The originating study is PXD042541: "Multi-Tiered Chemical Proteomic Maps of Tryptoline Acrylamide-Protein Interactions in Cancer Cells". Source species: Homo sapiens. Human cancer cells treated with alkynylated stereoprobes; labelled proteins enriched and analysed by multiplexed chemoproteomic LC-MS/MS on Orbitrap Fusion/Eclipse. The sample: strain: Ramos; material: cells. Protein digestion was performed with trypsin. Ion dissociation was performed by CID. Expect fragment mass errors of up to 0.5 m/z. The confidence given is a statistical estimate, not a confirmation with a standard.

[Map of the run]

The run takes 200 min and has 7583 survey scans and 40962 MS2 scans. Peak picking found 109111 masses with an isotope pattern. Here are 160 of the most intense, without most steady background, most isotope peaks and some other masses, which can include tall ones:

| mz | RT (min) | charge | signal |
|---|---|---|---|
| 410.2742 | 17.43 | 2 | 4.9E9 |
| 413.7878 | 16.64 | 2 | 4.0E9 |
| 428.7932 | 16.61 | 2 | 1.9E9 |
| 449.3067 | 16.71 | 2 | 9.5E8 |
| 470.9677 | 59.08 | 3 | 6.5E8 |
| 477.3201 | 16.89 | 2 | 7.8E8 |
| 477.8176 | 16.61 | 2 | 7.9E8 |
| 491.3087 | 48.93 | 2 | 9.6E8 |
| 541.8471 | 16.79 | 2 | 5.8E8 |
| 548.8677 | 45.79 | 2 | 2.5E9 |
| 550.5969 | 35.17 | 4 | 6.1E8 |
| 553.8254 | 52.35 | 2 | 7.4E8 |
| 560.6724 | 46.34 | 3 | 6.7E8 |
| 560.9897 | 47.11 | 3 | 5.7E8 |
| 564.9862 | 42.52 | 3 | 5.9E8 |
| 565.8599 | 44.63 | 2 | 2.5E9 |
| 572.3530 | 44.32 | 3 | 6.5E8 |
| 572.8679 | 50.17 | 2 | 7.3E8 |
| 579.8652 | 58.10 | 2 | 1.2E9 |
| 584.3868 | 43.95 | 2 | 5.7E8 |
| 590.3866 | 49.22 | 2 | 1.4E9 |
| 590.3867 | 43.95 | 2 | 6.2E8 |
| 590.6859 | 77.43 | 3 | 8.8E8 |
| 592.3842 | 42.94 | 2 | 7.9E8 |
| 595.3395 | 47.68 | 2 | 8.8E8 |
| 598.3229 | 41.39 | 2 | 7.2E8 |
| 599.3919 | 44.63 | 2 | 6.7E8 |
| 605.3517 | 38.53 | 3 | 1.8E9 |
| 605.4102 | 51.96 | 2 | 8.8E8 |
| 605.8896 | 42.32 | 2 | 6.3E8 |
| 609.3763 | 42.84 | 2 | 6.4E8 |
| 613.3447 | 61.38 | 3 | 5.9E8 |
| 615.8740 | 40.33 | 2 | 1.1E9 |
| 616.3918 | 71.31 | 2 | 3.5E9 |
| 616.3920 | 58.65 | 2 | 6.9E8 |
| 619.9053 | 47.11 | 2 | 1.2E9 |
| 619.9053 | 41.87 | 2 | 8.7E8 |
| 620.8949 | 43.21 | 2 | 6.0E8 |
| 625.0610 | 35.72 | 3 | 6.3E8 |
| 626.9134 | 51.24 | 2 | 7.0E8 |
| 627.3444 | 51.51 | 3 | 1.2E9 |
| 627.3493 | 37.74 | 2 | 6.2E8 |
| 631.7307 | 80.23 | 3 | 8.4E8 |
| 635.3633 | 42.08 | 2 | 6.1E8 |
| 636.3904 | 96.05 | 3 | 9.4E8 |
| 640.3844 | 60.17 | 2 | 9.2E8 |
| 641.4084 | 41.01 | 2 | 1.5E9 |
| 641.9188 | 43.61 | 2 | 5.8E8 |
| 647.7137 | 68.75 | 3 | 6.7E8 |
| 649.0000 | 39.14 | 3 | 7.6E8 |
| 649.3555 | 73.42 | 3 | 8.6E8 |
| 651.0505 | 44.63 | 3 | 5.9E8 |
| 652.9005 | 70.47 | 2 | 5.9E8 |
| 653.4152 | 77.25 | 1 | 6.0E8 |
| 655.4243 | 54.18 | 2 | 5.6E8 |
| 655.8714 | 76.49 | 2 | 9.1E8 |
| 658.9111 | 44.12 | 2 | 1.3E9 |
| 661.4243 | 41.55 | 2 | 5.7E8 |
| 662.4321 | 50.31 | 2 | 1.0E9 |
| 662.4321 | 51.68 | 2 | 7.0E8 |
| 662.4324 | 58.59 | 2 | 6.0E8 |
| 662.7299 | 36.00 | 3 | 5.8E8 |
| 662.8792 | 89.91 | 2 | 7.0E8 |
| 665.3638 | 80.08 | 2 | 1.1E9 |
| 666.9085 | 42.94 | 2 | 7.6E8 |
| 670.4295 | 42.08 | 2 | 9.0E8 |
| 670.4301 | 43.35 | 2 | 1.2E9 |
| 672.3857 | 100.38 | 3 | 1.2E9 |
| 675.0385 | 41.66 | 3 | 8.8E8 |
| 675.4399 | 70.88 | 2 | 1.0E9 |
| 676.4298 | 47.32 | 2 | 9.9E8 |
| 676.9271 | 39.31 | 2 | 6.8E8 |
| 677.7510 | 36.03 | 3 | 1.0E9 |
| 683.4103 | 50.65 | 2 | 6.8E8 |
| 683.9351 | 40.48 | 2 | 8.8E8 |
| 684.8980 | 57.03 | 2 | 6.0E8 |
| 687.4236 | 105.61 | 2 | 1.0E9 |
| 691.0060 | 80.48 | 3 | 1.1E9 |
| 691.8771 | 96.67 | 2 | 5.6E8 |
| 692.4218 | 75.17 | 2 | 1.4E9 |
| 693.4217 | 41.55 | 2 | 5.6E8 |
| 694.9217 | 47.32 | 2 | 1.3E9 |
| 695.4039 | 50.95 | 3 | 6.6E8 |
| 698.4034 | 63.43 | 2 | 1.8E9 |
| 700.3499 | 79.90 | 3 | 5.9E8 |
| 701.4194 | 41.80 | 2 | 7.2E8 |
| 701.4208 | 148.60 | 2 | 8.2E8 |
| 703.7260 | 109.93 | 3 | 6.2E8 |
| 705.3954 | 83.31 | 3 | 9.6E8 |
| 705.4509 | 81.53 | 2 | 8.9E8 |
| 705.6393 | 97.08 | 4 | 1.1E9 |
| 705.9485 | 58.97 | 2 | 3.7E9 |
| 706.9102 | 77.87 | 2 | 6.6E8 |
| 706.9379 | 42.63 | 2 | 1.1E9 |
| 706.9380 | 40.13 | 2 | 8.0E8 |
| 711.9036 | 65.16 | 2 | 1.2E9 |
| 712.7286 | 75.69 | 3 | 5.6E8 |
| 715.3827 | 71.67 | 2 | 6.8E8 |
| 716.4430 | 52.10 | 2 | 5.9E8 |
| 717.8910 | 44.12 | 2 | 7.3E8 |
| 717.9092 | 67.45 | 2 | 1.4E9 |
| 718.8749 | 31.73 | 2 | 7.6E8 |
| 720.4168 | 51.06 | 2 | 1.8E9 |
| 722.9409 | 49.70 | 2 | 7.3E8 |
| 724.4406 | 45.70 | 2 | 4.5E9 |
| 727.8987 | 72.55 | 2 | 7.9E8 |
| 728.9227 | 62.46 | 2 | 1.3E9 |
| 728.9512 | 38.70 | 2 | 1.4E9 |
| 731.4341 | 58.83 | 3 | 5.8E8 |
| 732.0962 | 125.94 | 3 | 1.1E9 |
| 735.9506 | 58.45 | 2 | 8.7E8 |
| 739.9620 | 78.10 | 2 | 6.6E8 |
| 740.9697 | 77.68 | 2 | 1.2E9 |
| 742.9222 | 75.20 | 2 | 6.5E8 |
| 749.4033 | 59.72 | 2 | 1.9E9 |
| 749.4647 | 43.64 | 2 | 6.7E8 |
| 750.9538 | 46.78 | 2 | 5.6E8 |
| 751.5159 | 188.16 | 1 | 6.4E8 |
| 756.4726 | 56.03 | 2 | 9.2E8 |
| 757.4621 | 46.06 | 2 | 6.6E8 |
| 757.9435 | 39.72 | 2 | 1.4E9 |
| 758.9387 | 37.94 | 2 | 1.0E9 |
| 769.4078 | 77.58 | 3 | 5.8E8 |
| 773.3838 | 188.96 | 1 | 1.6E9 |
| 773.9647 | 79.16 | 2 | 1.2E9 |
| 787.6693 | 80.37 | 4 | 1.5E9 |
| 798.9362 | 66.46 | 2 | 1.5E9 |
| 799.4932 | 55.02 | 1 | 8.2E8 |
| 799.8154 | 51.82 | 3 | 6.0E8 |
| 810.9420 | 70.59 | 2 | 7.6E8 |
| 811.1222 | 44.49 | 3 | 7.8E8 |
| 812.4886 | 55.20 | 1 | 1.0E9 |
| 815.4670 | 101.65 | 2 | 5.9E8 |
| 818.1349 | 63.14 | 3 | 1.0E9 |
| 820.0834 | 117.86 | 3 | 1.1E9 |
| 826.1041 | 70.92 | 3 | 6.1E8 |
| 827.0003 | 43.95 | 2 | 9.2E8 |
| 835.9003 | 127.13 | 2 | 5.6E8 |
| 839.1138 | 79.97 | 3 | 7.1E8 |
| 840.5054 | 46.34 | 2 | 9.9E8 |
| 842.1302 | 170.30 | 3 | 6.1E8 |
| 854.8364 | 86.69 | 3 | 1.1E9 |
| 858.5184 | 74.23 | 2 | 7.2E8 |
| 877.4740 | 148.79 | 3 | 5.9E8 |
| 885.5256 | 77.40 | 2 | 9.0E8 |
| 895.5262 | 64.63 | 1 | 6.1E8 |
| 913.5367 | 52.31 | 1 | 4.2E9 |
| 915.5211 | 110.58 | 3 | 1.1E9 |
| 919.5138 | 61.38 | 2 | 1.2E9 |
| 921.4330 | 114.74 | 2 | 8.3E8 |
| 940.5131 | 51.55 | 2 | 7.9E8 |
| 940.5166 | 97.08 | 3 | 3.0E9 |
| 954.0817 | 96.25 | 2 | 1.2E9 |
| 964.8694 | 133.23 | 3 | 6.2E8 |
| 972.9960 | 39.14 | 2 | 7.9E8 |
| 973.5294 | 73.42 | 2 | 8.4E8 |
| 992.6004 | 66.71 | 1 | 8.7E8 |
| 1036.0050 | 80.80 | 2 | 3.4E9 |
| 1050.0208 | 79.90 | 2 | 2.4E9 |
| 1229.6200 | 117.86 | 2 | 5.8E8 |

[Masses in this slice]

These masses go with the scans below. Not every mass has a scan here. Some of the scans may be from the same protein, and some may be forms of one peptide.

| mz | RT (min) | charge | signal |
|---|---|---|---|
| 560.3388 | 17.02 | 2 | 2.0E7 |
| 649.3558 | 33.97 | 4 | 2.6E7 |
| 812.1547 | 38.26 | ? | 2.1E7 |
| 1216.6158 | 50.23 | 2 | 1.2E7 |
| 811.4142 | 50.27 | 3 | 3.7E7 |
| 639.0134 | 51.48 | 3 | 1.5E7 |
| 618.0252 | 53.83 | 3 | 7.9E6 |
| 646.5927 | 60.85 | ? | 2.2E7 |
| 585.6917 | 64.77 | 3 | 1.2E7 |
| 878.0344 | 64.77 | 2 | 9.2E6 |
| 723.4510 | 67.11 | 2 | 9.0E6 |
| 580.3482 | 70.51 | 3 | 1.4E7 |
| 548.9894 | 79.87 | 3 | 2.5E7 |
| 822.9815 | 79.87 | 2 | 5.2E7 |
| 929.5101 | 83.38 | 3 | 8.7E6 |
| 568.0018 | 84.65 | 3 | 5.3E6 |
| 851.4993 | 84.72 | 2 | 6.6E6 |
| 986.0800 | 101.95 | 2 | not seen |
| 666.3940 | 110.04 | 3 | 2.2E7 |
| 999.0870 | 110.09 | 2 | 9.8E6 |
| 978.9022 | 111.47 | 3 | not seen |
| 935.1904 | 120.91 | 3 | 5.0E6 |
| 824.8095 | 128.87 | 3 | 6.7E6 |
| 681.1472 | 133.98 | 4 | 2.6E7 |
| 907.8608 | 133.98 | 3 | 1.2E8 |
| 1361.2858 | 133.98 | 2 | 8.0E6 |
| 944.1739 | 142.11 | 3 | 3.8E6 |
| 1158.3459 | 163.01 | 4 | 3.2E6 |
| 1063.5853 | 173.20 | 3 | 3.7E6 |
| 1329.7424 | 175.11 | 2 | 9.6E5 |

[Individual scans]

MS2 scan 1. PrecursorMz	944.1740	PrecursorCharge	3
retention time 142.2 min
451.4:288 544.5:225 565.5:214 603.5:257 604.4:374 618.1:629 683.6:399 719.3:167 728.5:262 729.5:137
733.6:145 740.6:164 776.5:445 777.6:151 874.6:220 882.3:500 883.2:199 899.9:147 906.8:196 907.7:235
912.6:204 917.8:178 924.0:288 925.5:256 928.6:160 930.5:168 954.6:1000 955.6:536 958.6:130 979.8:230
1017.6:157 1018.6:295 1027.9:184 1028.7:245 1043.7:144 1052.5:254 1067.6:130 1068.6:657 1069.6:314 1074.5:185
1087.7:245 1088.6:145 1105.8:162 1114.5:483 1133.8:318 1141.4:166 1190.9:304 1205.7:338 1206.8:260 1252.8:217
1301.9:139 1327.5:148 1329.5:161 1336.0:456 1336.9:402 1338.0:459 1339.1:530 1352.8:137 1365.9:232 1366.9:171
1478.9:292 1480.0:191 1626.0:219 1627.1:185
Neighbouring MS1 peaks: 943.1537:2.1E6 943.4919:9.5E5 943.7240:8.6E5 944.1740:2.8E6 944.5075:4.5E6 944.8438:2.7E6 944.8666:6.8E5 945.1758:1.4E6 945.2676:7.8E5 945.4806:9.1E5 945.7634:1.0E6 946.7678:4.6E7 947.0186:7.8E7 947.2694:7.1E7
Leading candidate: [+304.2071]-ALDGDLESFILFHNPEYNK[+304.2071], 0.99
From: B-cell receptor CD22 (CD22, P20273)
Assigned peaks: 451.4: y1, 565.5: y2, 603.5: y7(2+), 604.4: b3, 618.1: b9-18(2+), 683.6: b10(2+), 728.5: y3, 729.5: y3 iso1, 733.6: y9(2+), 776.5: b5, 777.6: b5 iso1, 882.3: b13(2+), 954.6: y5, 955.6: y5 iso1, 1018.6: b7, 1052.5: b16(2+), 1068.6: y6, 1069.6: y6 iso1, 1087.7: b8-18, 1088.6: b8-18 iso1, 1114.5: y16(2+), 1133.8: b17(2+), 1190.9: b18(2+), 1205.7: y7, 1206.8: y7 iso1, 1252.8: b9, 1352.8: y8, 1365.9: b10, 1366.9: b10 iso1, 1478.9: b11, 1480.0: b11 iso1, 1626.0: b12, 1627.1: b12 iso1

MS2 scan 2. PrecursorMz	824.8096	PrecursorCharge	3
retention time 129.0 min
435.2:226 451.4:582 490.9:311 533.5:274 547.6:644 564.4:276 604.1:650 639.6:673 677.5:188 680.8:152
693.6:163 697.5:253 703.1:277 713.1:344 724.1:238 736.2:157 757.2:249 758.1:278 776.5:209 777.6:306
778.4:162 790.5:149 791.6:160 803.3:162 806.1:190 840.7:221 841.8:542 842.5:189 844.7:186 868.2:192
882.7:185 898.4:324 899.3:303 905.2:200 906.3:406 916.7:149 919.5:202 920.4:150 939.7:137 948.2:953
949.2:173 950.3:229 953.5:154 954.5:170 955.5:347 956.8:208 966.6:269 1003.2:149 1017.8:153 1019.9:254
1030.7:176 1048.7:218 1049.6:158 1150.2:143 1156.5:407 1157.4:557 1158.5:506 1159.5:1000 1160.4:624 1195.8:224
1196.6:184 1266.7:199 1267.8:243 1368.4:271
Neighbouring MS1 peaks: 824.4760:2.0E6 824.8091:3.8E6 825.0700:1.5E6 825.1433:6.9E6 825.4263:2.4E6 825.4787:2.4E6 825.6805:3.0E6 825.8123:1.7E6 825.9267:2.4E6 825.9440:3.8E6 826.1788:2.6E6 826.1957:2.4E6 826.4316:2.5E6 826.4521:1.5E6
Leading candidate: [+304.2071]-K[+304.2071]ENIIAFEEIIEPYR, 0.99
From: Solute carrier family 12 member 2 (SLC12A2, P55011)
Assigned peaks: 435.2: y3, 490.9: b3(2+), 547.6: b4(2+), 564.4: y4, 604.1: b5(2+), 639.6: b6(2+), 677.5: y5, 713.1: b7(2+), 777.6: b8(2+), 790.5: y6, 841.8: b9(2+), 898.4: b10(2+), 919.5: y7, 920.4: y7 iso1, 955.5: b11(2+), 1019.9: b12(2+), 1048.7: y8, 1049.6: y8 iso1, 1266.7: y10

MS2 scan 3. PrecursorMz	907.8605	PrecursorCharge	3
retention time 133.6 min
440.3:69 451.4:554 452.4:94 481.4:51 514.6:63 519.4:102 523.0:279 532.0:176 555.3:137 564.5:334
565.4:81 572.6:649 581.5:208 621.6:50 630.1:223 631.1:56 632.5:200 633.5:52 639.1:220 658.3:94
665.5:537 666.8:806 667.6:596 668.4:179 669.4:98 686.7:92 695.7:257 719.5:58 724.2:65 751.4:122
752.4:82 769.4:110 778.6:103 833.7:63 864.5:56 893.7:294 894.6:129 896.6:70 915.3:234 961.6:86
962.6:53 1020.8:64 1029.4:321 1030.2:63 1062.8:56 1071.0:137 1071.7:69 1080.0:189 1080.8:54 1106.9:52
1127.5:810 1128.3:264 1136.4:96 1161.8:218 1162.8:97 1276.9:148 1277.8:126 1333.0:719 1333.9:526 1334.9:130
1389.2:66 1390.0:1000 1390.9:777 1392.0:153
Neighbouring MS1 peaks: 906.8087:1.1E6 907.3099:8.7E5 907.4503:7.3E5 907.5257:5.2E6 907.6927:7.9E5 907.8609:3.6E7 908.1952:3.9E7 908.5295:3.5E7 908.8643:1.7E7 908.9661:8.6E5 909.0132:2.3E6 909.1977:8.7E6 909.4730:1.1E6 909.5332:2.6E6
Leading candidate: [+304.2071]-TILSNQTVDIPENVDITLK[+304.2071], 0.99
From: Large ribosomal subunit protein uL6 (RPL9, P32969)
Assigned peaks: 451.4: y1, 452.4: y1 iso1, 481.4: b6(2+), 519.4: b2, 532.0: b7(2+), 564.5: y2, 565.4: y2 iso1, 630.1: b9-18(2+), 632.5: b3, 633.5: b3 iso1, 639.1: b9(2+), 665.5: y3, 666.8: y9(2+), 695.7: b10(2+), 719.5: b4, 778.6: y4, 833.7: b5, 893.7: y5, 894.6: y5 iso1, 915.3: b14(2+), 961.6: b6, 962.6: b6 iso1, 1029.4: b16(2+), 1062.8: b7, 1080.0: b17(2+), 1106.9: y7, 1127.5: b18-18(2+), 1136.4: b18(2+), 1161.8: b8, 1162.8: b8 iso1, 1276.9: b9, 1277.8: b9 iso1, 1333.0: y9, 1333.9: y9 iso1, 1390.0: b10, 1390.9: b10 iso1

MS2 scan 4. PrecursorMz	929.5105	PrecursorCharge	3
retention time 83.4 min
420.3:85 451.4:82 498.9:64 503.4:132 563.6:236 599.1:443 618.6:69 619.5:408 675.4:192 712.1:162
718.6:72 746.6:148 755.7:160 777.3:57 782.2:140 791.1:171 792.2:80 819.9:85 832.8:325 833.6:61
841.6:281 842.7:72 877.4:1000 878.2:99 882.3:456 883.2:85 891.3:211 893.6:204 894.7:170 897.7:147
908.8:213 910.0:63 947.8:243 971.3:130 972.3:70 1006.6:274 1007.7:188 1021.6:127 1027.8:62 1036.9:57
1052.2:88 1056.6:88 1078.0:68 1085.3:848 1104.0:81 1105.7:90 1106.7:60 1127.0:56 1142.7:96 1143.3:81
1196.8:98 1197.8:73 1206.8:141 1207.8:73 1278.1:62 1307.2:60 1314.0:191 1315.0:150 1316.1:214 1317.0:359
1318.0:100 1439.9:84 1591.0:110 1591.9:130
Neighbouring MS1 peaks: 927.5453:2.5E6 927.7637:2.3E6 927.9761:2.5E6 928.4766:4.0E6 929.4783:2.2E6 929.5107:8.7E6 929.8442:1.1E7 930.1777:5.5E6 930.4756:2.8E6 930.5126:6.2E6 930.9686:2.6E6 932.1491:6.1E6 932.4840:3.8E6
Leading candidate: [+304.2071]-K[+304.2071]MQEAPESATVIFAGDTNLR, 0.99
From: Tyrosyl-DNA phosphodiesterase 2 (TDP2, O95551)
Assigned peaks: 498.9: b3(2+), 503.4: y4, 563.6: b4(2+), 599.1: b5(2+), 618.6: y5, 675.4: y6, 712.1: b7(2+), 746.6: y7, 755.7: b8(2+), 791.1: b9(2+), 832.8: b10-18(2+), 841.6: b10(2+), 882.3: b11-18(2+), 891.3: b11(2+), 893.6: y8, 947.8: b12(2+), 1006.6: y9, 1007.7: y9 iso1, 1056.6: b14(2+), 1085.3: b15(2+), 1105.7: y10, 1106.7: y10 iso1, 1142.7: b16(2+), 1196.8: b5, 1197.8: b5 iso1, 1206.8: y11, 1207.8: y11 iso1, 1307.2: b19(2+), 1591.0: y15, 1591.9: y15 iso1

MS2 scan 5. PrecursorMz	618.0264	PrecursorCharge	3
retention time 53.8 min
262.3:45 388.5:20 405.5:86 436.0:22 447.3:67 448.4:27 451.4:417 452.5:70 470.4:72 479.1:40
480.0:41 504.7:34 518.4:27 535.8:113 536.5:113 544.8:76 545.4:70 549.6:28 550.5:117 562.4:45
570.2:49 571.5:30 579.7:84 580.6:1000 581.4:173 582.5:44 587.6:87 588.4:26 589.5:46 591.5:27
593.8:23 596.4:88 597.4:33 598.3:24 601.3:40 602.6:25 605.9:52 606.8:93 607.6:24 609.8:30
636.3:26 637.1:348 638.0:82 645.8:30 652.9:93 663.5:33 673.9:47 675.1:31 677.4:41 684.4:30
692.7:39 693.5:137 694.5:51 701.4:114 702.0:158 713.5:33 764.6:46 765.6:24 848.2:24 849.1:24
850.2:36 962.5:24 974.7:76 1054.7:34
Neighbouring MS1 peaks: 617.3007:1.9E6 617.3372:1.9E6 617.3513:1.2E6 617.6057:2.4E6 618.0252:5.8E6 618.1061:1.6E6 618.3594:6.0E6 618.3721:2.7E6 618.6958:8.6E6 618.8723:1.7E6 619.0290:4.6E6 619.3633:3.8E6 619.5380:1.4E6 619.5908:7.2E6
Leading candidate: [+304.2071]-AAPPTAGSMAIEK[+304.2071], 0.99
From: Small subunit processome component 20 homolog (UTP20, O75691)
Assigned peaks: 447.3: b2, 451.4: y1, 452.5: y1 iso1, 535.8: b9-18(2+), 580.6: y2 or b10(2+), 606.8: y9(2+), 637.1: b11(2+), 693.5: y3, 694.5: y3 iso1, 701.4: b12(2+), 764.6: y4, 765.6: y4 iso1

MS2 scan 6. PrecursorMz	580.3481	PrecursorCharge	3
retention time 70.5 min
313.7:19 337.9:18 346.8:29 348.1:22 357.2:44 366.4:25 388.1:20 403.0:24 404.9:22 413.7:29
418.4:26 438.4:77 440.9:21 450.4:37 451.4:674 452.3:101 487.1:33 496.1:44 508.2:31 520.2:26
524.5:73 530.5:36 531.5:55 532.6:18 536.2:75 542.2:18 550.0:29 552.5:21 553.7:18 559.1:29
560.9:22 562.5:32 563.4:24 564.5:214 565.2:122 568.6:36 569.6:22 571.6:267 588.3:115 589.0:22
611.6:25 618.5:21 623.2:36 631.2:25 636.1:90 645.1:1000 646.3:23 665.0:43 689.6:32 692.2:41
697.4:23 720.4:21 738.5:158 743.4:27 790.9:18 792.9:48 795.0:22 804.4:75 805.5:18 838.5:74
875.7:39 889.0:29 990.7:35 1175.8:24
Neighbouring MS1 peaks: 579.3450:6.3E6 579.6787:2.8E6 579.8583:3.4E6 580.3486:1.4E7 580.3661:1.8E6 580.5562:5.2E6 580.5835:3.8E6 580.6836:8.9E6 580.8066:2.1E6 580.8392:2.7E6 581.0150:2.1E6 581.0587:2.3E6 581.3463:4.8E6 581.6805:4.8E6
Leading candidate: [+304.2071]-LLSADADGQIK[+304.2071], 0.99
From: Mediator of RNA polymerase II transcription subunit 16 (MED16, Q9Y2X0)
Assigned peaks: 346.8: y3(2+), 403.0: b5(2+), 418.4: b1, 438.4: b6(2+), 451.4: y1, 452.3: y1 iso1, 524.5: b8(2+), 531.5: b2, 532.6: b2 iso1, 564.5: y2, 588.3: b9(2+), 618.5: b3, 636.1: b10-18(2+), 645.1: b10(2+), 689.6: b4, 875.7: b6, 990.7: b7, 1175.8: b9

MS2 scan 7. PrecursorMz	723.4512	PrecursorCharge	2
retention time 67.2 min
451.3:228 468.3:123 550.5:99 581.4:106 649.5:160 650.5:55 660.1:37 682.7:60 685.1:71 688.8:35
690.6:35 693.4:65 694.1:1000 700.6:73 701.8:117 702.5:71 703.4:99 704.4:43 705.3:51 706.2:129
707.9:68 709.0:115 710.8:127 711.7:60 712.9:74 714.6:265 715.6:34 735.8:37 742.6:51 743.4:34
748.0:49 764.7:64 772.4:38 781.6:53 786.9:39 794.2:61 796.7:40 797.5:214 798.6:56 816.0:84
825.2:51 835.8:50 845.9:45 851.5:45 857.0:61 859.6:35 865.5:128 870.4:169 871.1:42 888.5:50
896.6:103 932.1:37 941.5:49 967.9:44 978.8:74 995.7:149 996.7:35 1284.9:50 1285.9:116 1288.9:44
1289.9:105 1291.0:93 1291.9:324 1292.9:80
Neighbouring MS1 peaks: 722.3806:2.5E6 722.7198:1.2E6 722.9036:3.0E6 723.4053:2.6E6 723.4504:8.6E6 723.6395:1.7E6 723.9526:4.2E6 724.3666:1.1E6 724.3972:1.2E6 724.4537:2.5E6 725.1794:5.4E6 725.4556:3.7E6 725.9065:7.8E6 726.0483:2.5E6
Leading candidate: [+304.2071]-YITDVVK[+304.2071], 0.99
From: Small subunit processome component 20 homolog (UTP20, O75691)
Assigned peaks: 451.3: y1, 468.3: b1, 550.5: y2, 581.4: b2, 649.5: y3, 650.5: y3 iso1, 714.6: parent-18(2+), 764.7: y4, 797.5: b4, 798.6: b4 iso1, 865.5: y5, 896.6: b5, 978.8: y6, 995.7: b6, 996.7: b6 iso1

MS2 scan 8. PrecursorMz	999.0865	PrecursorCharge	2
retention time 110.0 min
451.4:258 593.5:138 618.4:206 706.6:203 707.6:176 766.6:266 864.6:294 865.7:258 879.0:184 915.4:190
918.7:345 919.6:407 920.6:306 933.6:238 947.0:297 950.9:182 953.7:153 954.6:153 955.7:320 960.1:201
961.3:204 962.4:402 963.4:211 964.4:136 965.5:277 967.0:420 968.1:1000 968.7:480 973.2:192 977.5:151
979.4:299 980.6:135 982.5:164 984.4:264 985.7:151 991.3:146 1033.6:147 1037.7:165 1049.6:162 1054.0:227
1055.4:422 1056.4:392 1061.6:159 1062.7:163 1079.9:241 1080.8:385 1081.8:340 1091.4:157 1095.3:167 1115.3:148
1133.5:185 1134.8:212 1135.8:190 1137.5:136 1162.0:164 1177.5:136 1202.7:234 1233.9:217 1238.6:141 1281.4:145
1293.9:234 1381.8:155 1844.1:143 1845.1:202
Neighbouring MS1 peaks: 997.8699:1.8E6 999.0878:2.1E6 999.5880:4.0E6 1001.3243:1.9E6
Leading candidate: [+304.2071]-ALEFVTNPDIAAK[+304.2071], 0.90
From: Small subunit processome component 20 homolog (UTP20, O75691)
Assigned peaks: 451.4: y1, 593.5: y3, 618.4: b3, 706.6: y4, 864.6: b5, 918.7: y6, 965.5: b6, 1061.6: b7-18, 1062.7: b7-17

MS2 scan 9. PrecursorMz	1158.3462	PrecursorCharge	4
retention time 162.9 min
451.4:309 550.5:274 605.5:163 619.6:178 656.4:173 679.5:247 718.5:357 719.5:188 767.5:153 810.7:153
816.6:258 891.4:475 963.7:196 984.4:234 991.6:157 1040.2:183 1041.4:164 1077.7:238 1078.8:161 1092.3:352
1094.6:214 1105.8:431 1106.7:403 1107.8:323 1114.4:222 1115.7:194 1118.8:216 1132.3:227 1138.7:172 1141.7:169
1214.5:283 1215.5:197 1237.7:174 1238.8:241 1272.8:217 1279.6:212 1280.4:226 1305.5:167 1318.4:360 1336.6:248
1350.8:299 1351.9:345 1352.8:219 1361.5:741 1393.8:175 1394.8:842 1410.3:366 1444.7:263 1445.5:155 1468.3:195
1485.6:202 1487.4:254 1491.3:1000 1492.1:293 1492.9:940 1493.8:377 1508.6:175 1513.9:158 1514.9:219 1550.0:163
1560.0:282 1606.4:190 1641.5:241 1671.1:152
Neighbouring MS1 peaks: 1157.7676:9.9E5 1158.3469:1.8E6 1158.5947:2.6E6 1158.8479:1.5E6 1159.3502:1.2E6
Leading candidate: [+304.2071]-VSNISADDMLYTETDLEESMDK[+304.2071]IETIN[+0.9840]FHEVK[+304.2071], 0.45 / [+304.2071]-VSNISADDMLYTETDLEESMDK[+304.2071]IETINFHEVK[+304.2071] selected as M+1, 0.40 / anything else, 0.15
From: Cleavage and polyadenylation specificity factor subunit 3 (CPSF3, Q9UKF6)
Assigned peaks (first sequence): 451.4: y1, 550.5: y2, 605.5: b3, 679.5: y3, 718.5: b4, 719.5: b4 iso1, 816.6: y4, 891.4: y17(3+), 984.4: y11(2+), 991.6: b7, 1040.2: y21(3+), 1094.6: y22(3+), 1132.3: y23(3+), 1237.7: b9, 1279.6: y16(2+), 1318.4: b29(3+), 1336.6: y17(2+), 1350.8: b10, 1361.5: b30(3+), 1393.8: y18(2+), 1444.7: y19(2+), 1513.9: b11

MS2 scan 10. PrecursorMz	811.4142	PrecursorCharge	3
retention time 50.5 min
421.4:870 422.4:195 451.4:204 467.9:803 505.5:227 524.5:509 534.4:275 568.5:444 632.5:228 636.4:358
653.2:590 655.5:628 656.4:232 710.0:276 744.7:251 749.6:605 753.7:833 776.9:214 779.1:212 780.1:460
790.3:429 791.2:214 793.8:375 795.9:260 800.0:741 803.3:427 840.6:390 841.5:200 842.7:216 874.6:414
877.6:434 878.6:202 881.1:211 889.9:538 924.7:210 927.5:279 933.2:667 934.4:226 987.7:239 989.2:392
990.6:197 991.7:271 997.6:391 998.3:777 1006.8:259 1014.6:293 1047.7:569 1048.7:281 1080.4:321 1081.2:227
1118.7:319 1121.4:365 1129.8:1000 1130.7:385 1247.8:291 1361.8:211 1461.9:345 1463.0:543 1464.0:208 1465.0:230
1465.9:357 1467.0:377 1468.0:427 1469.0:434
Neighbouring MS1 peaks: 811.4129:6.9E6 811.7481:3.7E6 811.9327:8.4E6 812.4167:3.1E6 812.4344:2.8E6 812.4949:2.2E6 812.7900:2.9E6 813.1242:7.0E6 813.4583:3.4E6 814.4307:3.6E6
Leading candidate: [+304.2071]-TQSQQGLQENSSGQSFFVR, 0.99
From: B-cell receptor CD22 (CD22, P20273)
Assigned peaks: 421.4: y3, 422.4: y3 iso1, 534.4: b2, 568.5: y4, 653.2: b9(2+), 655.5: y5, 656.4: y5 iso1, 710.0: b10(2+), 744.7: b11-18(2+), 749.6: b4, 753.7: b11(2+), 840.6: y7, 841.5: y7 iso1, 842.7: y15(2+), 877.6: b5, 878.6: b5 iso1, 889.9: b14(2+), 927.5: y8, 933.2: b15(2+), 997.6: b16-18(2+) or y9-17, 1006.8: b16(2+), 1047.7: b7, 1048.7: b7 iso1, 1080.4: b17(2+), 1129.8: b18(2+)

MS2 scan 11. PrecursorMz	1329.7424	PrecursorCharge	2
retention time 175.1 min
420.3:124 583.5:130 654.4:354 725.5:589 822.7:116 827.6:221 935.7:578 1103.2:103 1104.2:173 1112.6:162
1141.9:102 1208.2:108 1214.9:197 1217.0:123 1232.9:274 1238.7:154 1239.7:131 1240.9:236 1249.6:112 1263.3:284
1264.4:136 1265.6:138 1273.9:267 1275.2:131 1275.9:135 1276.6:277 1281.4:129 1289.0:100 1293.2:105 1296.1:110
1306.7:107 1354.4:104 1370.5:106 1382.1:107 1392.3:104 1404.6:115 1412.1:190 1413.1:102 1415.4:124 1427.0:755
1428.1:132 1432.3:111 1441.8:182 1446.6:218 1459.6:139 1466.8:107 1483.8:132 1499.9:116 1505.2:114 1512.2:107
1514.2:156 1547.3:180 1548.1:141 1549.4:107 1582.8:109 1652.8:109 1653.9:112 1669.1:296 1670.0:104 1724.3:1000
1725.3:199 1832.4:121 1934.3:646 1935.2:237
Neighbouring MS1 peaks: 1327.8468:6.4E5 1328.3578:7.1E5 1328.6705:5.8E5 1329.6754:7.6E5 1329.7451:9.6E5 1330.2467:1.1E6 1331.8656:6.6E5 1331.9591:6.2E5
Leading candidate: [+304.2071]-DYAAPIPTVPLEFLPEEIALR, 0.90
From: Helicase ARIP4 (RAD54L2, Q9Y4B4)
Assigned peaks: 420.3: b1, 583.5: b2, 654.4: b3, 725.5: b4, 822.7: b5, 827.6: y7, 935.7: b6, 1214.9: b9-18, 1217.0: y10, 1232.9: b9, 1427.0: y12, 1428.1: y12 iso1, 1724.3: y15, 1725.3: y15 iso1, 1934.3: y17, 1935.2: y17 iso1

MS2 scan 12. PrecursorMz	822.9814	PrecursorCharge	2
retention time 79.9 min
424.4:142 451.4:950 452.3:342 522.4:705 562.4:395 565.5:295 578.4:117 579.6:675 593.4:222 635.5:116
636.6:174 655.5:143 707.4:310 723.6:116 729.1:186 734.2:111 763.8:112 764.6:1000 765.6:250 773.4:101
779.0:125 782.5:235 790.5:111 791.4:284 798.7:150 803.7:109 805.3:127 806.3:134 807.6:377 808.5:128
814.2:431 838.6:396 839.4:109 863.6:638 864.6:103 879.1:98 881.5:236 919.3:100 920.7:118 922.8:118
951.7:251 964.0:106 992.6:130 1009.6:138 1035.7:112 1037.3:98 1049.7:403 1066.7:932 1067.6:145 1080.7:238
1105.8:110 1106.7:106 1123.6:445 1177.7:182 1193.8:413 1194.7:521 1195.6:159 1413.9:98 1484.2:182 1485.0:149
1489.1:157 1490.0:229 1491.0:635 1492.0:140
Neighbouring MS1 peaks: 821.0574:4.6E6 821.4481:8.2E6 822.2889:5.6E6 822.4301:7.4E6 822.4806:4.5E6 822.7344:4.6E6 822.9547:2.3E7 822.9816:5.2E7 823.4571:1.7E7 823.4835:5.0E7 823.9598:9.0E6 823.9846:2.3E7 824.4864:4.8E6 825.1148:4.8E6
Leading candidate: [+304.2071]-FLASDLDQK[+304.2071], 0.99
From: Small subunit processome component 20 homolog (UTP20, O75691)
Assigned peaks: 424.4: a1, 451.4: y1, 562.4: y2-17, 565.5: b2, 579.6: y2, 636.6: b3, 723.6: b4, 790.5: y4-17, 807.6: y4, 808.5: y4 iso1, 814.2: parent-18(2+), 838.6: b5, 839.4: b5 iso1, 922.8: y5, 951.7: b6, 1009.6: y6, 1066.7: b7, 1067.6: b7 iso1, 1080.7: y7, 1177.7: b8-17, 1193.8: y8, 1194.7: b8, 1195.6: b8 iso1

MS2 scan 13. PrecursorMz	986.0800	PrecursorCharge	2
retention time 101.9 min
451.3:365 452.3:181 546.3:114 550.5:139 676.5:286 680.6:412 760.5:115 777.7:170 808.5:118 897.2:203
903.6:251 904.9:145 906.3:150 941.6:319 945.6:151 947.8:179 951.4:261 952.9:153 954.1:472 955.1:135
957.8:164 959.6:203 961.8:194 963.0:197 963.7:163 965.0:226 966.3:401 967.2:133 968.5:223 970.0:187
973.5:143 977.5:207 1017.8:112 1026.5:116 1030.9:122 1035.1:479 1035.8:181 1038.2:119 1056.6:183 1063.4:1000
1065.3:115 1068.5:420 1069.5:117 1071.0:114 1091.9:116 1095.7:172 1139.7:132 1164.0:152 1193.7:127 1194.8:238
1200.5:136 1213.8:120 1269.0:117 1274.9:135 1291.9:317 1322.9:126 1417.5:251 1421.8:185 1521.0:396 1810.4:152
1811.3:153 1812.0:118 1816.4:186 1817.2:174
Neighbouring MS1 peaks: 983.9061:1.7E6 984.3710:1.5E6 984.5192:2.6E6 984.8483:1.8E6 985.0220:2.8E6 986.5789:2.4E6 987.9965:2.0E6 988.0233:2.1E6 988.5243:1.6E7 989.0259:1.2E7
Leading candidate: [+304.2071]-FLDQSLGEQVVK[+304.2071], 0.99
From: Small subunit processome component 20 homolog (UTP20, O75691)
Assigned peaks: 451.3: y1, 550.5: y2, 680.6: b3, 760.5: y11(2+) or y4-17, 777.7: y4, 808.5: b4, 945.6: y6-18, 963.7: y6, 977.5: parent-18(2+), 1164.0: y8, 1194.8: b8, 1274.9: y9-17, 1291.9: y9, 1322.9: b9, 1421.8: b10, 1521.0: b11

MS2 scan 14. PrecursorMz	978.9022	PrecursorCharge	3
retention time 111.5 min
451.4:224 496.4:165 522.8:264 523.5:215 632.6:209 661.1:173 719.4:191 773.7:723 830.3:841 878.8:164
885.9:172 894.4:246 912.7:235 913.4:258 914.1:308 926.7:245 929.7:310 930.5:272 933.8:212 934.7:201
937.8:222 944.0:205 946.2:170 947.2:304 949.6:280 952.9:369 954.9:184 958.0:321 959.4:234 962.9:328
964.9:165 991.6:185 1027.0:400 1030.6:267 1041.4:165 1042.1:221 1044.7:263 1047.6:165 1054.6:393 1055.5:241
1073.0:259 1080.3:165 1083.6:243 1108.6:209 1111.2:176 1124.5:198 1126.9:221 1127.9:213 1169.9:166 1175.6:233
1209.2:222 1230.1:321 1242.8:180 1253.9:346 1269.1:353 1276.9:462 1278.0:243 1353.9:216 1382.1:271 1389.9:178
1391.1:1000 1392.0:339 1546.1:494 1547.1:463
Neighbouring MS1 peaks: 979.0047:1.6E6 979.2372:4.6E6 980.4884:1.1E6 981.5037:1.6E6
Leading candidate: [+304.2071]-TILSNQTVDIPENVDITLK[+304.2071]GR, 0.45 / anything else, 0.55
From: Large ribosomal subunit protein uL6 (RPL9, P32969), if the peptide is right
Assigned peaks: 496.4: y6(2+), 719.4: b4, 773.7: y11(2+), 830.3: y12(2+), 991.6: y6, 1108.6: y17(2+), 1276.9: b9, 1278.0: b9 iso1, 1389.9: b10, 1546.1: y11, 1547.1: y11 iso1

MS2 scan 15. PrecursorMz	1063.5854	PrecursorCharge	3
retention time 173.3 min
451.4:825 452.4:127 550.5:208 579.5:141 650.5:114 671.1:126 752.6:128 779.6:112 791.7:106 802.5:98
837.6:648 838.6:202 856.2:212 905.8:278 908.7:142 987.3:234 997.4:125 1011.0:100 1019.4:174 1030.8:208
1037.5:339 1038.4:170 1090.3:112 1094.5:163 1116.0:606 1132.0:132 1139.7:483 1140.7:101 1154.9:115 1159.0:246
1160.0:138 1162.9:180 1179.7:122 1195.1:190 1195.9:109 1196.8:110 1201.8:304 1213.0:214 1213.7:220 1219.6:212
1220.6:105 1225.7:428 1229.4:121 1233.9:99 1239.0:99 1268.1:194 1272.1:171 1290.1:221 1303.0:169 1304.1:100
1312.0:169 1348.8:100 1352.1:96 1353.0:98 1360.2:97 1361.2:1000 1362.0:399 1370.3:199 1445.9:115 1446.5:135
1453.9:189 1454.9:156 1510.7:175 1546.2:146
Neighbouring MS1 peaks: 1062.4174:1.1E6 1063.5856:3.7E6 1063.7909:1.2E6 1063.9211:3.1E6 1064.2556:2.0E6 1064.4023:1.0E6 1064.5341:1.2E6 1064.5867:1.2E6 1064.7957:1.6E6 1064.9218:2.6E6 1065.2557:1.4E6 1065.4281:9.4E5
Leading candidate: DELILEGNDIELVSNSAALIQQATTVK[+304.2071], 0.60 / anything else, 0.40
From: Large ribosomal subunit protein uL6 (RPL9, P32969), if the peptide is right
Assigned peaks: 451.4: y1, 452.4: y1 iso1, 550.5: y2, 752.6: y4, 1239.0: y21(2+), 1360.2: y23(2+), 1453.9: b13, 1454.9: b13 iso1

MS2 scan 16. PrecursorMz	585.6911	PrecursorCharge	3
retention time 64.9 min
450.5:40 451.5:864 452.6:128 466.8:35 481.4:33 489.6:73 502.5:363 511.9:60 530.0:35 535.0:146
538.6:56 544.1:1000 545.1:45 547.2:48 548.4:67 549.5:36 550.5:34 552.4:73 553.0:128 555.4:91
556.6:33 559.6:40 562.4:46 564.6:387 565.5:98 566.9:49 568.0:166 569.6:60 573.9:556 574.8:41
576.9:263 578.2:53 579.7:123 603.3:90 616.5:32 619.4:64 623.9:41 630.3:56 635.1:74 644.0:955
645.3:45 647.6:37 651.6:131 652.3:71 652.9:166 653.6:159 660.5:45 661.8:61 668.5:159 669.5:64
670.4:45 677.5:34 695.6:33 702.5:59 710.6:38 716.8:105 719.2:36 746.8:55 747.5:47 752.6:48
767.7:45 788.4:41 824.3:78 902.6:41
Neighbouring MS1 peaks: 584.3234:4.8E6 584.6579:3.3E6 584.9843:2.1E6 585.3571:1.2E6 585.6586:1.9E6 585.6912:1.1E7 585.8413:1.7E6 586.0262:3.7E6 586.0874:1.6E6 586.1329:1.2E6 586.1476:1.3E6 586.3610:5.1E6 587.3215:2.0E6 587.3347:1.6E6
Leading candidate: [+304.2071]-EILQNTTSLK[+304.2071], 0.99
From: Small subunit processome component 20 homolog (UTP20, O75691)
Assigned peaks: 451.5: y1, 452.6: y1 iso1, 502.5: b6(2+), 544.1: b7-18(2+), 553.0: b7(2+), 564.6: y2, 565.5: y2 iso1, 644.0: b9-18(2+), 651.6: y3, 660.5: b3, 752.6: y4, 902.6: b5

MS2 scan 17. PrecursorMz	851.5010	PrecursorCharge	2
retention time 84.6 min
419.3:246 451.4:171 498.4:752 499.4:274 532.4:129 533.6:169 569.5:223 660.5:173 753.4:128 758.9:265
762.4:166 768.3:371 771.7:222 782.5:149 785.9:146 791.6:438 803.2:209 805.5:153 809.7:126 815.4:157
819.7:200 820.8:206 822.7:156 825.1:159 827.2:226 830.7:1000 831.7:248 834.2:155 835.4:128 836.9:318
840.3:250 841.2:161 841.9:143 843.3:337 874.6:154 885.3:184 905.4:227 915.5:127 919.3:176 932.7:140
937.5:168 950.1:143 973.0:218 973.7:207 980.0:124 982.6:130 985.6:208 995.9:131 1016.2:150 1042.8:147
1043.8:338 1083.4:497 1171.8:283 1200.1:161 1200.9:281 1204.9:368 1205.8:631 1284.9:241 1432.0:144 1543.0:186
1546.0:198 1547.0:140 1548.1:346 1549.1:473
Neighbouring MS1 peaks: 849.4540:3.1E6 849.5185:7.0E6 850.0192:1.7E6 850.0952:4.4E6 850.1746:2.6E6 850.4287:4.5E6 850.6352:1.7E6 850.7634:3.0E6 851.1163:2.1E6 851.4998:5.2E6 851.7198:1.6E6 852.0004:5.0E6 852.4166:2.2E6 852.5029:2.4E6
Leading candidate: [+304.2071]-NIQGTITGDILPR, 0.90
From: Small subunit processome component 20 homolog (UTP20, O75691)
Assigned peaks: 419.3: b1, 498.4: y4, 499.4: y4 iso1, 532.4: b2, 660.5: b3, 771.7: y7, 985.6: y9, 1042.8: y10, 1204.9: b9

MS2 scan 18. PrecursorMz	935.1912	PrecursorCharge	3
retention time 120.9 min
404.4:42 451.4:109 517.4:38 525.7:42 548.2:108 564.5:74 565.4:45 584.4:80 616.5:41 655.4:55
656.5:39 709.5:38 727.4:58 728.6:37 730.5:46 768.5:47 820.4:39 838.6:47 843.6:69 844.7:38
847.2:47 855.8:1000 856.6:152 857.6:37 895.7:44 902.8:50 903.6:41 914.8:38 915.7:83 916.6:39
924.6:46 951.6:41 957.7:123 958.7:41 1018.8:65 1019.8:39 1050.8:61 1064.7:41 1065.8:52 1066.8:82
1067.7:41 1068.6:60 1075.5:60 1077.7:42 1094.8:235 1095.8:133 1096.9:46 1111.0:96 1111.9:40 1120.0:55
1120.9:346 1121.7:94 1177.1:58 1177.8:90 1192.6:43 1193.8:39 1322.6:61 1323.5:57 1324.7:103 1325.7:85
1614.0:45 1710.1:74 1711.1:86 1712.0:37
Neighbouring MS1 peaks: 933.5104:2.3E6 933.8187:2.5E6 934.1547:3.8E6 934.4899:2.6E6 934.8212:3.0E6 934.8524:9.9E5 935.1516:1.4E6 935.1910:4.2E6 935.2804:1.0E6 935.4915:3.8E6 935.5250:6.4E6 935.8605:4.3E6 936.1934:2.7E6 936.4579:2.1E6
Leading candidate: [+304.2071]-VLVNLNHPPEEENVFLAPQLAR, 0.99
From: Helicase ARIP4 (RAD54L2, Q9Y4B4)
Assigned peaks: 404.4: b1, 517.4: b2, 548.2: b7(2+), 584.4: y5, 616.5: b3, 655.4: y6, 709.5: b10(2+), 730.5: b4, 768.5: y7, 838.6: b12(2+), 843.6: b5, 844.7: b5 iso1, 855.8: y15(2+), 895.7: b13(2+), 915.7: y8, 916.6: y8 iso1, 957.7: b6, 958.7: b6 iso1, 1018.8: b15(2+), 1066.8: b16-17(2+) or a7, 1077.7: b7-17, 1094.8: b7 or y19(2+), 1111.0: b17(2+), 1710.1: y15, 1711.1: y15 iso1

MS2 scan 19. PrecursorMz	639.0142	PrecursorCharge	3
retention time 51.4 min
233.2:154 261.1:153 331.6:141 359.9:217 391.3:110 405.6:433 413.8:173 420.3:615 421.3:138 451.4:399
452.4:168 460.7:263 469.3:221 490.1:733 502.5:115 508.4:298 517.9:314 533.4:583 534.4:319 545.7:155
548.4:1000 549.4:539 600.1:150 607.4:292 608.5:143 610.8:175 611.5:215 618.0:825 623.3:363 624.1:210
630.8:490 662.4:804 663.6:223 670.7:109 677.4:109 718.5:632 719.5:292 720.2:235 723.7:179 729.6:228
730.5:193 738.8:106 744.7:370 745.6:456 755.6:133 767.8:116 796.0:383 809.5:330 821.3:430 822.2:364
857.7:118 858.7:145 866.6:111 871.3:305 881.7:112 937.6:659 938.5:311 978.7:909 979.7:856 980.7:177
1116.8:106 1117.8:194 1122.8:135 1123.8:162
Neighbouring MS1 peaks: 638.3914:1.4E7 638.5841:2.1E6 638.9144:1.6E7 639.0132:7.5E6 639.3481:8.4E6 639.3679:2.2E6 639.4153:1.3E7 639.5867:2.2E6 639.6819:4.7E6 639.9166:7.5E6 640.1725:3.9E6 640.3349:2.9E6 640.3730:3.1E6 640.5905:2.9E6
Leading candidate: [+304.2071]-ENNFQPYPLPHVR, 0.99
From: Dual specificity protein kinase CLK3 (CLK3, P49761)
Assigned peaks: 359.9: y6(2+), 490.1: y8(2+), 508.4: y4, 517.9: b6(2+), 548.4: b2, 662.4: b3, 663.6: b3 iso1, 718.5: y6, 719.5: y6 iso1, 809.5: b4, 821.3: b11(2+), 871.3: b12(2+), 881.7: y7, 937.6: b5, 938.5: b5 iso1, 978.7: y8

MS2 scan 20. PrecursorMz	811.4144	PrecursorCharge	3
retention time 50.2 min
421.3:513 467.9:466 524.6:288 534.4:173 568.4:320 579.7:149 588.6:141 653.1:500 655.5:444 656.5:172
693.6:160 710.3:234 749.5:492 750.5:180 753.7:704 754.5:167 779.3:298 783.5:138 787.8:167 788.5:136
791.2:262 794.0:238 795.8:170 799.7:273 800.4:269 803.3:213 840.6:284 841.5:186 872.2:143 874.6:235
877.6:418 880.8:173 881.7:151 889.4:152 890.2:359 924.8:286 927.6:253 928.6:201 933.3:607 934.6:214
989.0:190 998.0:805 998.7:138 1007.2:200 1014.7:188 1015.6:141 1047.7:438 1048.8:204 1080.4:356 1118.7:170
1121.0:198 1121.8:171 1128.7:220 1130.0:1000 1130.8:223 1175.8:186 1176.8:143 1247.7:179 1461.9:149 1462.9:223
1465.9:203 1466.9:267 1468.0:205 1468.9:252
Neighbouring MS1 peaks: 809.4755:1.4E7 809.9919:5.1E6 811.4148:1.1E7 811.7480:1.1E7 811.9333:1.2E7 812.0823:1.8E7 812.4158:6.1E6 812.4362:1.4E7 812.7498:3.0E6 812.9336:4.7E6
The same precursor as scan 10 and at about the same time. Recurring here: scan 10's b15(2+), b17(2+), b18(2+), y3, y4, y5, y7 and y8.
Leading candidate: [+304.2071]-TQSQQGLQENSSGQSFFVR, 0.99
From: B-cell receptor CD22 (CD22, P20273)
Assigned peaks: 421.3: y3, 467.9: b6(2+), 534.4: b2, 568.4: y4, 653.1: b9(2+), 655.5: y5, 656.5: y5 iso1, 693.6: y12(2+), 710.3: b10(2+), 749.5: b4, 750.5: b4 iso1, 753.7: b11(2+), 783.5: y6, 840.6: y7, 841.5: y7 iso1, 877.6: b5, 880.8: b14-18(2+), 927.6: y8, 933.3: b15(2+), 934.6: b6, 1047.7: b7, 1048.8: b7 iso1, 1080.4: b17(2+), 1128.7: y10, 1130.0: b18(2+), 1175.8: b8, 1176.8: b8 iso1

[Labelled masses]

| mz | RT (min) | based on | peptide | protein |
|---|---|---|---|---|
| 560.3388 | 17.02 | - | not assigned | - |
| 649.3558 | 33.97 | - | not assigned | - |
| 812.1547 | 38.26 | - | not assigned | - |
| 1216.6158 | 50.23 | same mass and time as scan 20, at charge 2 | [+304.2071]-TQSQQGLQENSSGQSFFVR | CD22 |
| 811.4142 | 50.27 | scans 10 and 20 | [+304.2071]-TQSQQGLQENSSGQSFFVR | CD22 |
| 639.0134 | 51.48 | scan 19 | [+304.2071]-ENNFQPYPLPHVR | CLK3 |
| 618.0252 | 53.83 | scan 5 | [+304.2071]-AAPPTAGSMAIEK[+304.2071] | UTP20 |
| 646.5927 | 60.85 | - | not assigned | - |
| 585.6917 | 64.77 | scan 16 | [+304.2071]-EILQNTTSLK[+304.2071] | UTP20 |
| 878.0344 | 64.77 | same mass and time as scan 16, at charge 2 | [+304.2071]-EILQNTTSLK[+304.2071] | UTP20 |
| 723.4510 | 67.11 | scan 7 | [+304.2071]-YITDVVK[+304.2071] | UTP20 |
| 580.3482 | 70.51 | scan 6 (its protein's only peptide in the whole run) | [+304.2071]-LLSADADGQIK[+304.2071] | MED16 (rests on one peptide) |
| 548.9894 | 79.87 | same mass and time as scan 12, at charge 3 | [+304.2071]-FLASDLDQK[+304.2071] | UTP20 |
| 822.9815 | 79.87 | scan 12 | [+304.2071]-FLASDLDQK[+304.2071] | UTP20 |
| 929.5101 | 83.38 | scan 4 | [+304.2071]-K[+304.2071]MQEAPESATVIFAGDTNLR | TDP2 |
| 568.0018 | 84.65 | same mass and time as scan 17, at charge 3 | [+304.2071]-NIQGTITGDILPR | UTP20 |
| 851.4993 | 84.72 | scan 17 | [+304.2071]-NIQGTITGDILPR | UTP20 |
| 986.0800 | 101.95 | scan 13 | [+304.2071]-FLDQSLGEQVVK[+304.2071] | UTP20 |
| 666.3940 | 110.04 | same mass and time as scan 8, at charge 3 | [+304.2071]-ALEFVTNPDIAAK[+304.2071] | UTP20 |
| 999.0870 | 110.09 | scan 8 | [+304.2071]-ALEFVTNPDIAAK[+304.2071] | UTP20 |
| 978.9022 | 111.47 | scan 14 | [+304.2071]-TILSNQTVDIPENVDITLK[+304.2071]GR (only a guess) | RPL9, if the peptide is right |
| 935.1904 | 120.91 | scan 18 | [+304.2071]-VLVNLNHPPEEENVFLAPQLAR | RAD54L2 |
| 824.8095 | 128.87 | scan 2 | [+304.2071]-K[+304.2071]ENIIAFEEIIEPYR | SLC12A2 |
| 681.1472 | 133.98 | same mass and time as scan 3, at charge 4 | [+304.2071]-TILSNQTVDIPENVDITLK[+304.2071] | RPL9 |
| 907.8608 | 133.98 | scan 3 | [+304.2071]-TILSNQTVDIPENVDITLK[+304.2071] | RPL9 |
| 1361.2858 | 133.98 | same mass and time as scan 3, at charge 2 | [+304.2071]-TILSNQTVDIPENVDITLK[+304.2071] | RPL9 |
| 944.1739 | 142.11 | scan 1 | [+304.2071]-ALDGDLESFILFHNPEYNK[+304.2071] | CD22 |
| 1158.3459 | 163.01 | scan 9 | [+304.2071]-VSNISADDMLYTETDLEESMDK[+304.2071]IETIN[+0.9840]FHEVK[+304.2071] (uncertain) | CPSF3 |
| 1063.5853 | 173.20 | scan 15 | DELILEGNDIELVSNSAALIQQATTVK[+304.2071] (uncertain) | RPL9, if the peptide is right |
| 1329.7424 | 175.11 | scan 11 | [+304.2071]-DYAAPIPTVPLEFLPEEIALR | RAD54L2 |

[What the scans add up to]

- Scans 1, 10 and 20: 2 peptides of B-cell receptor CD22 (CD22, P20273). These scans cover residues 48-66 and 715-733 of its 847 residues.
- Scans 5, 7, 8, 12, 13, 16 and 17: 7 peptides of Small subunit processome component 20 homolog (UTP20, O75691). These scans cover residues 454-466, 1426-1432, 1778-1790, 1986-1995, 2520-2528, 2544-2555 and 2732-2744 of its 2785 residues.
- Scans 11 and 18: 2 peptides of Helicase ARIP4 (RAD54L2, Q9Y4B4). These scans cover residues 146-166 and 248-269 of its 1467 residues.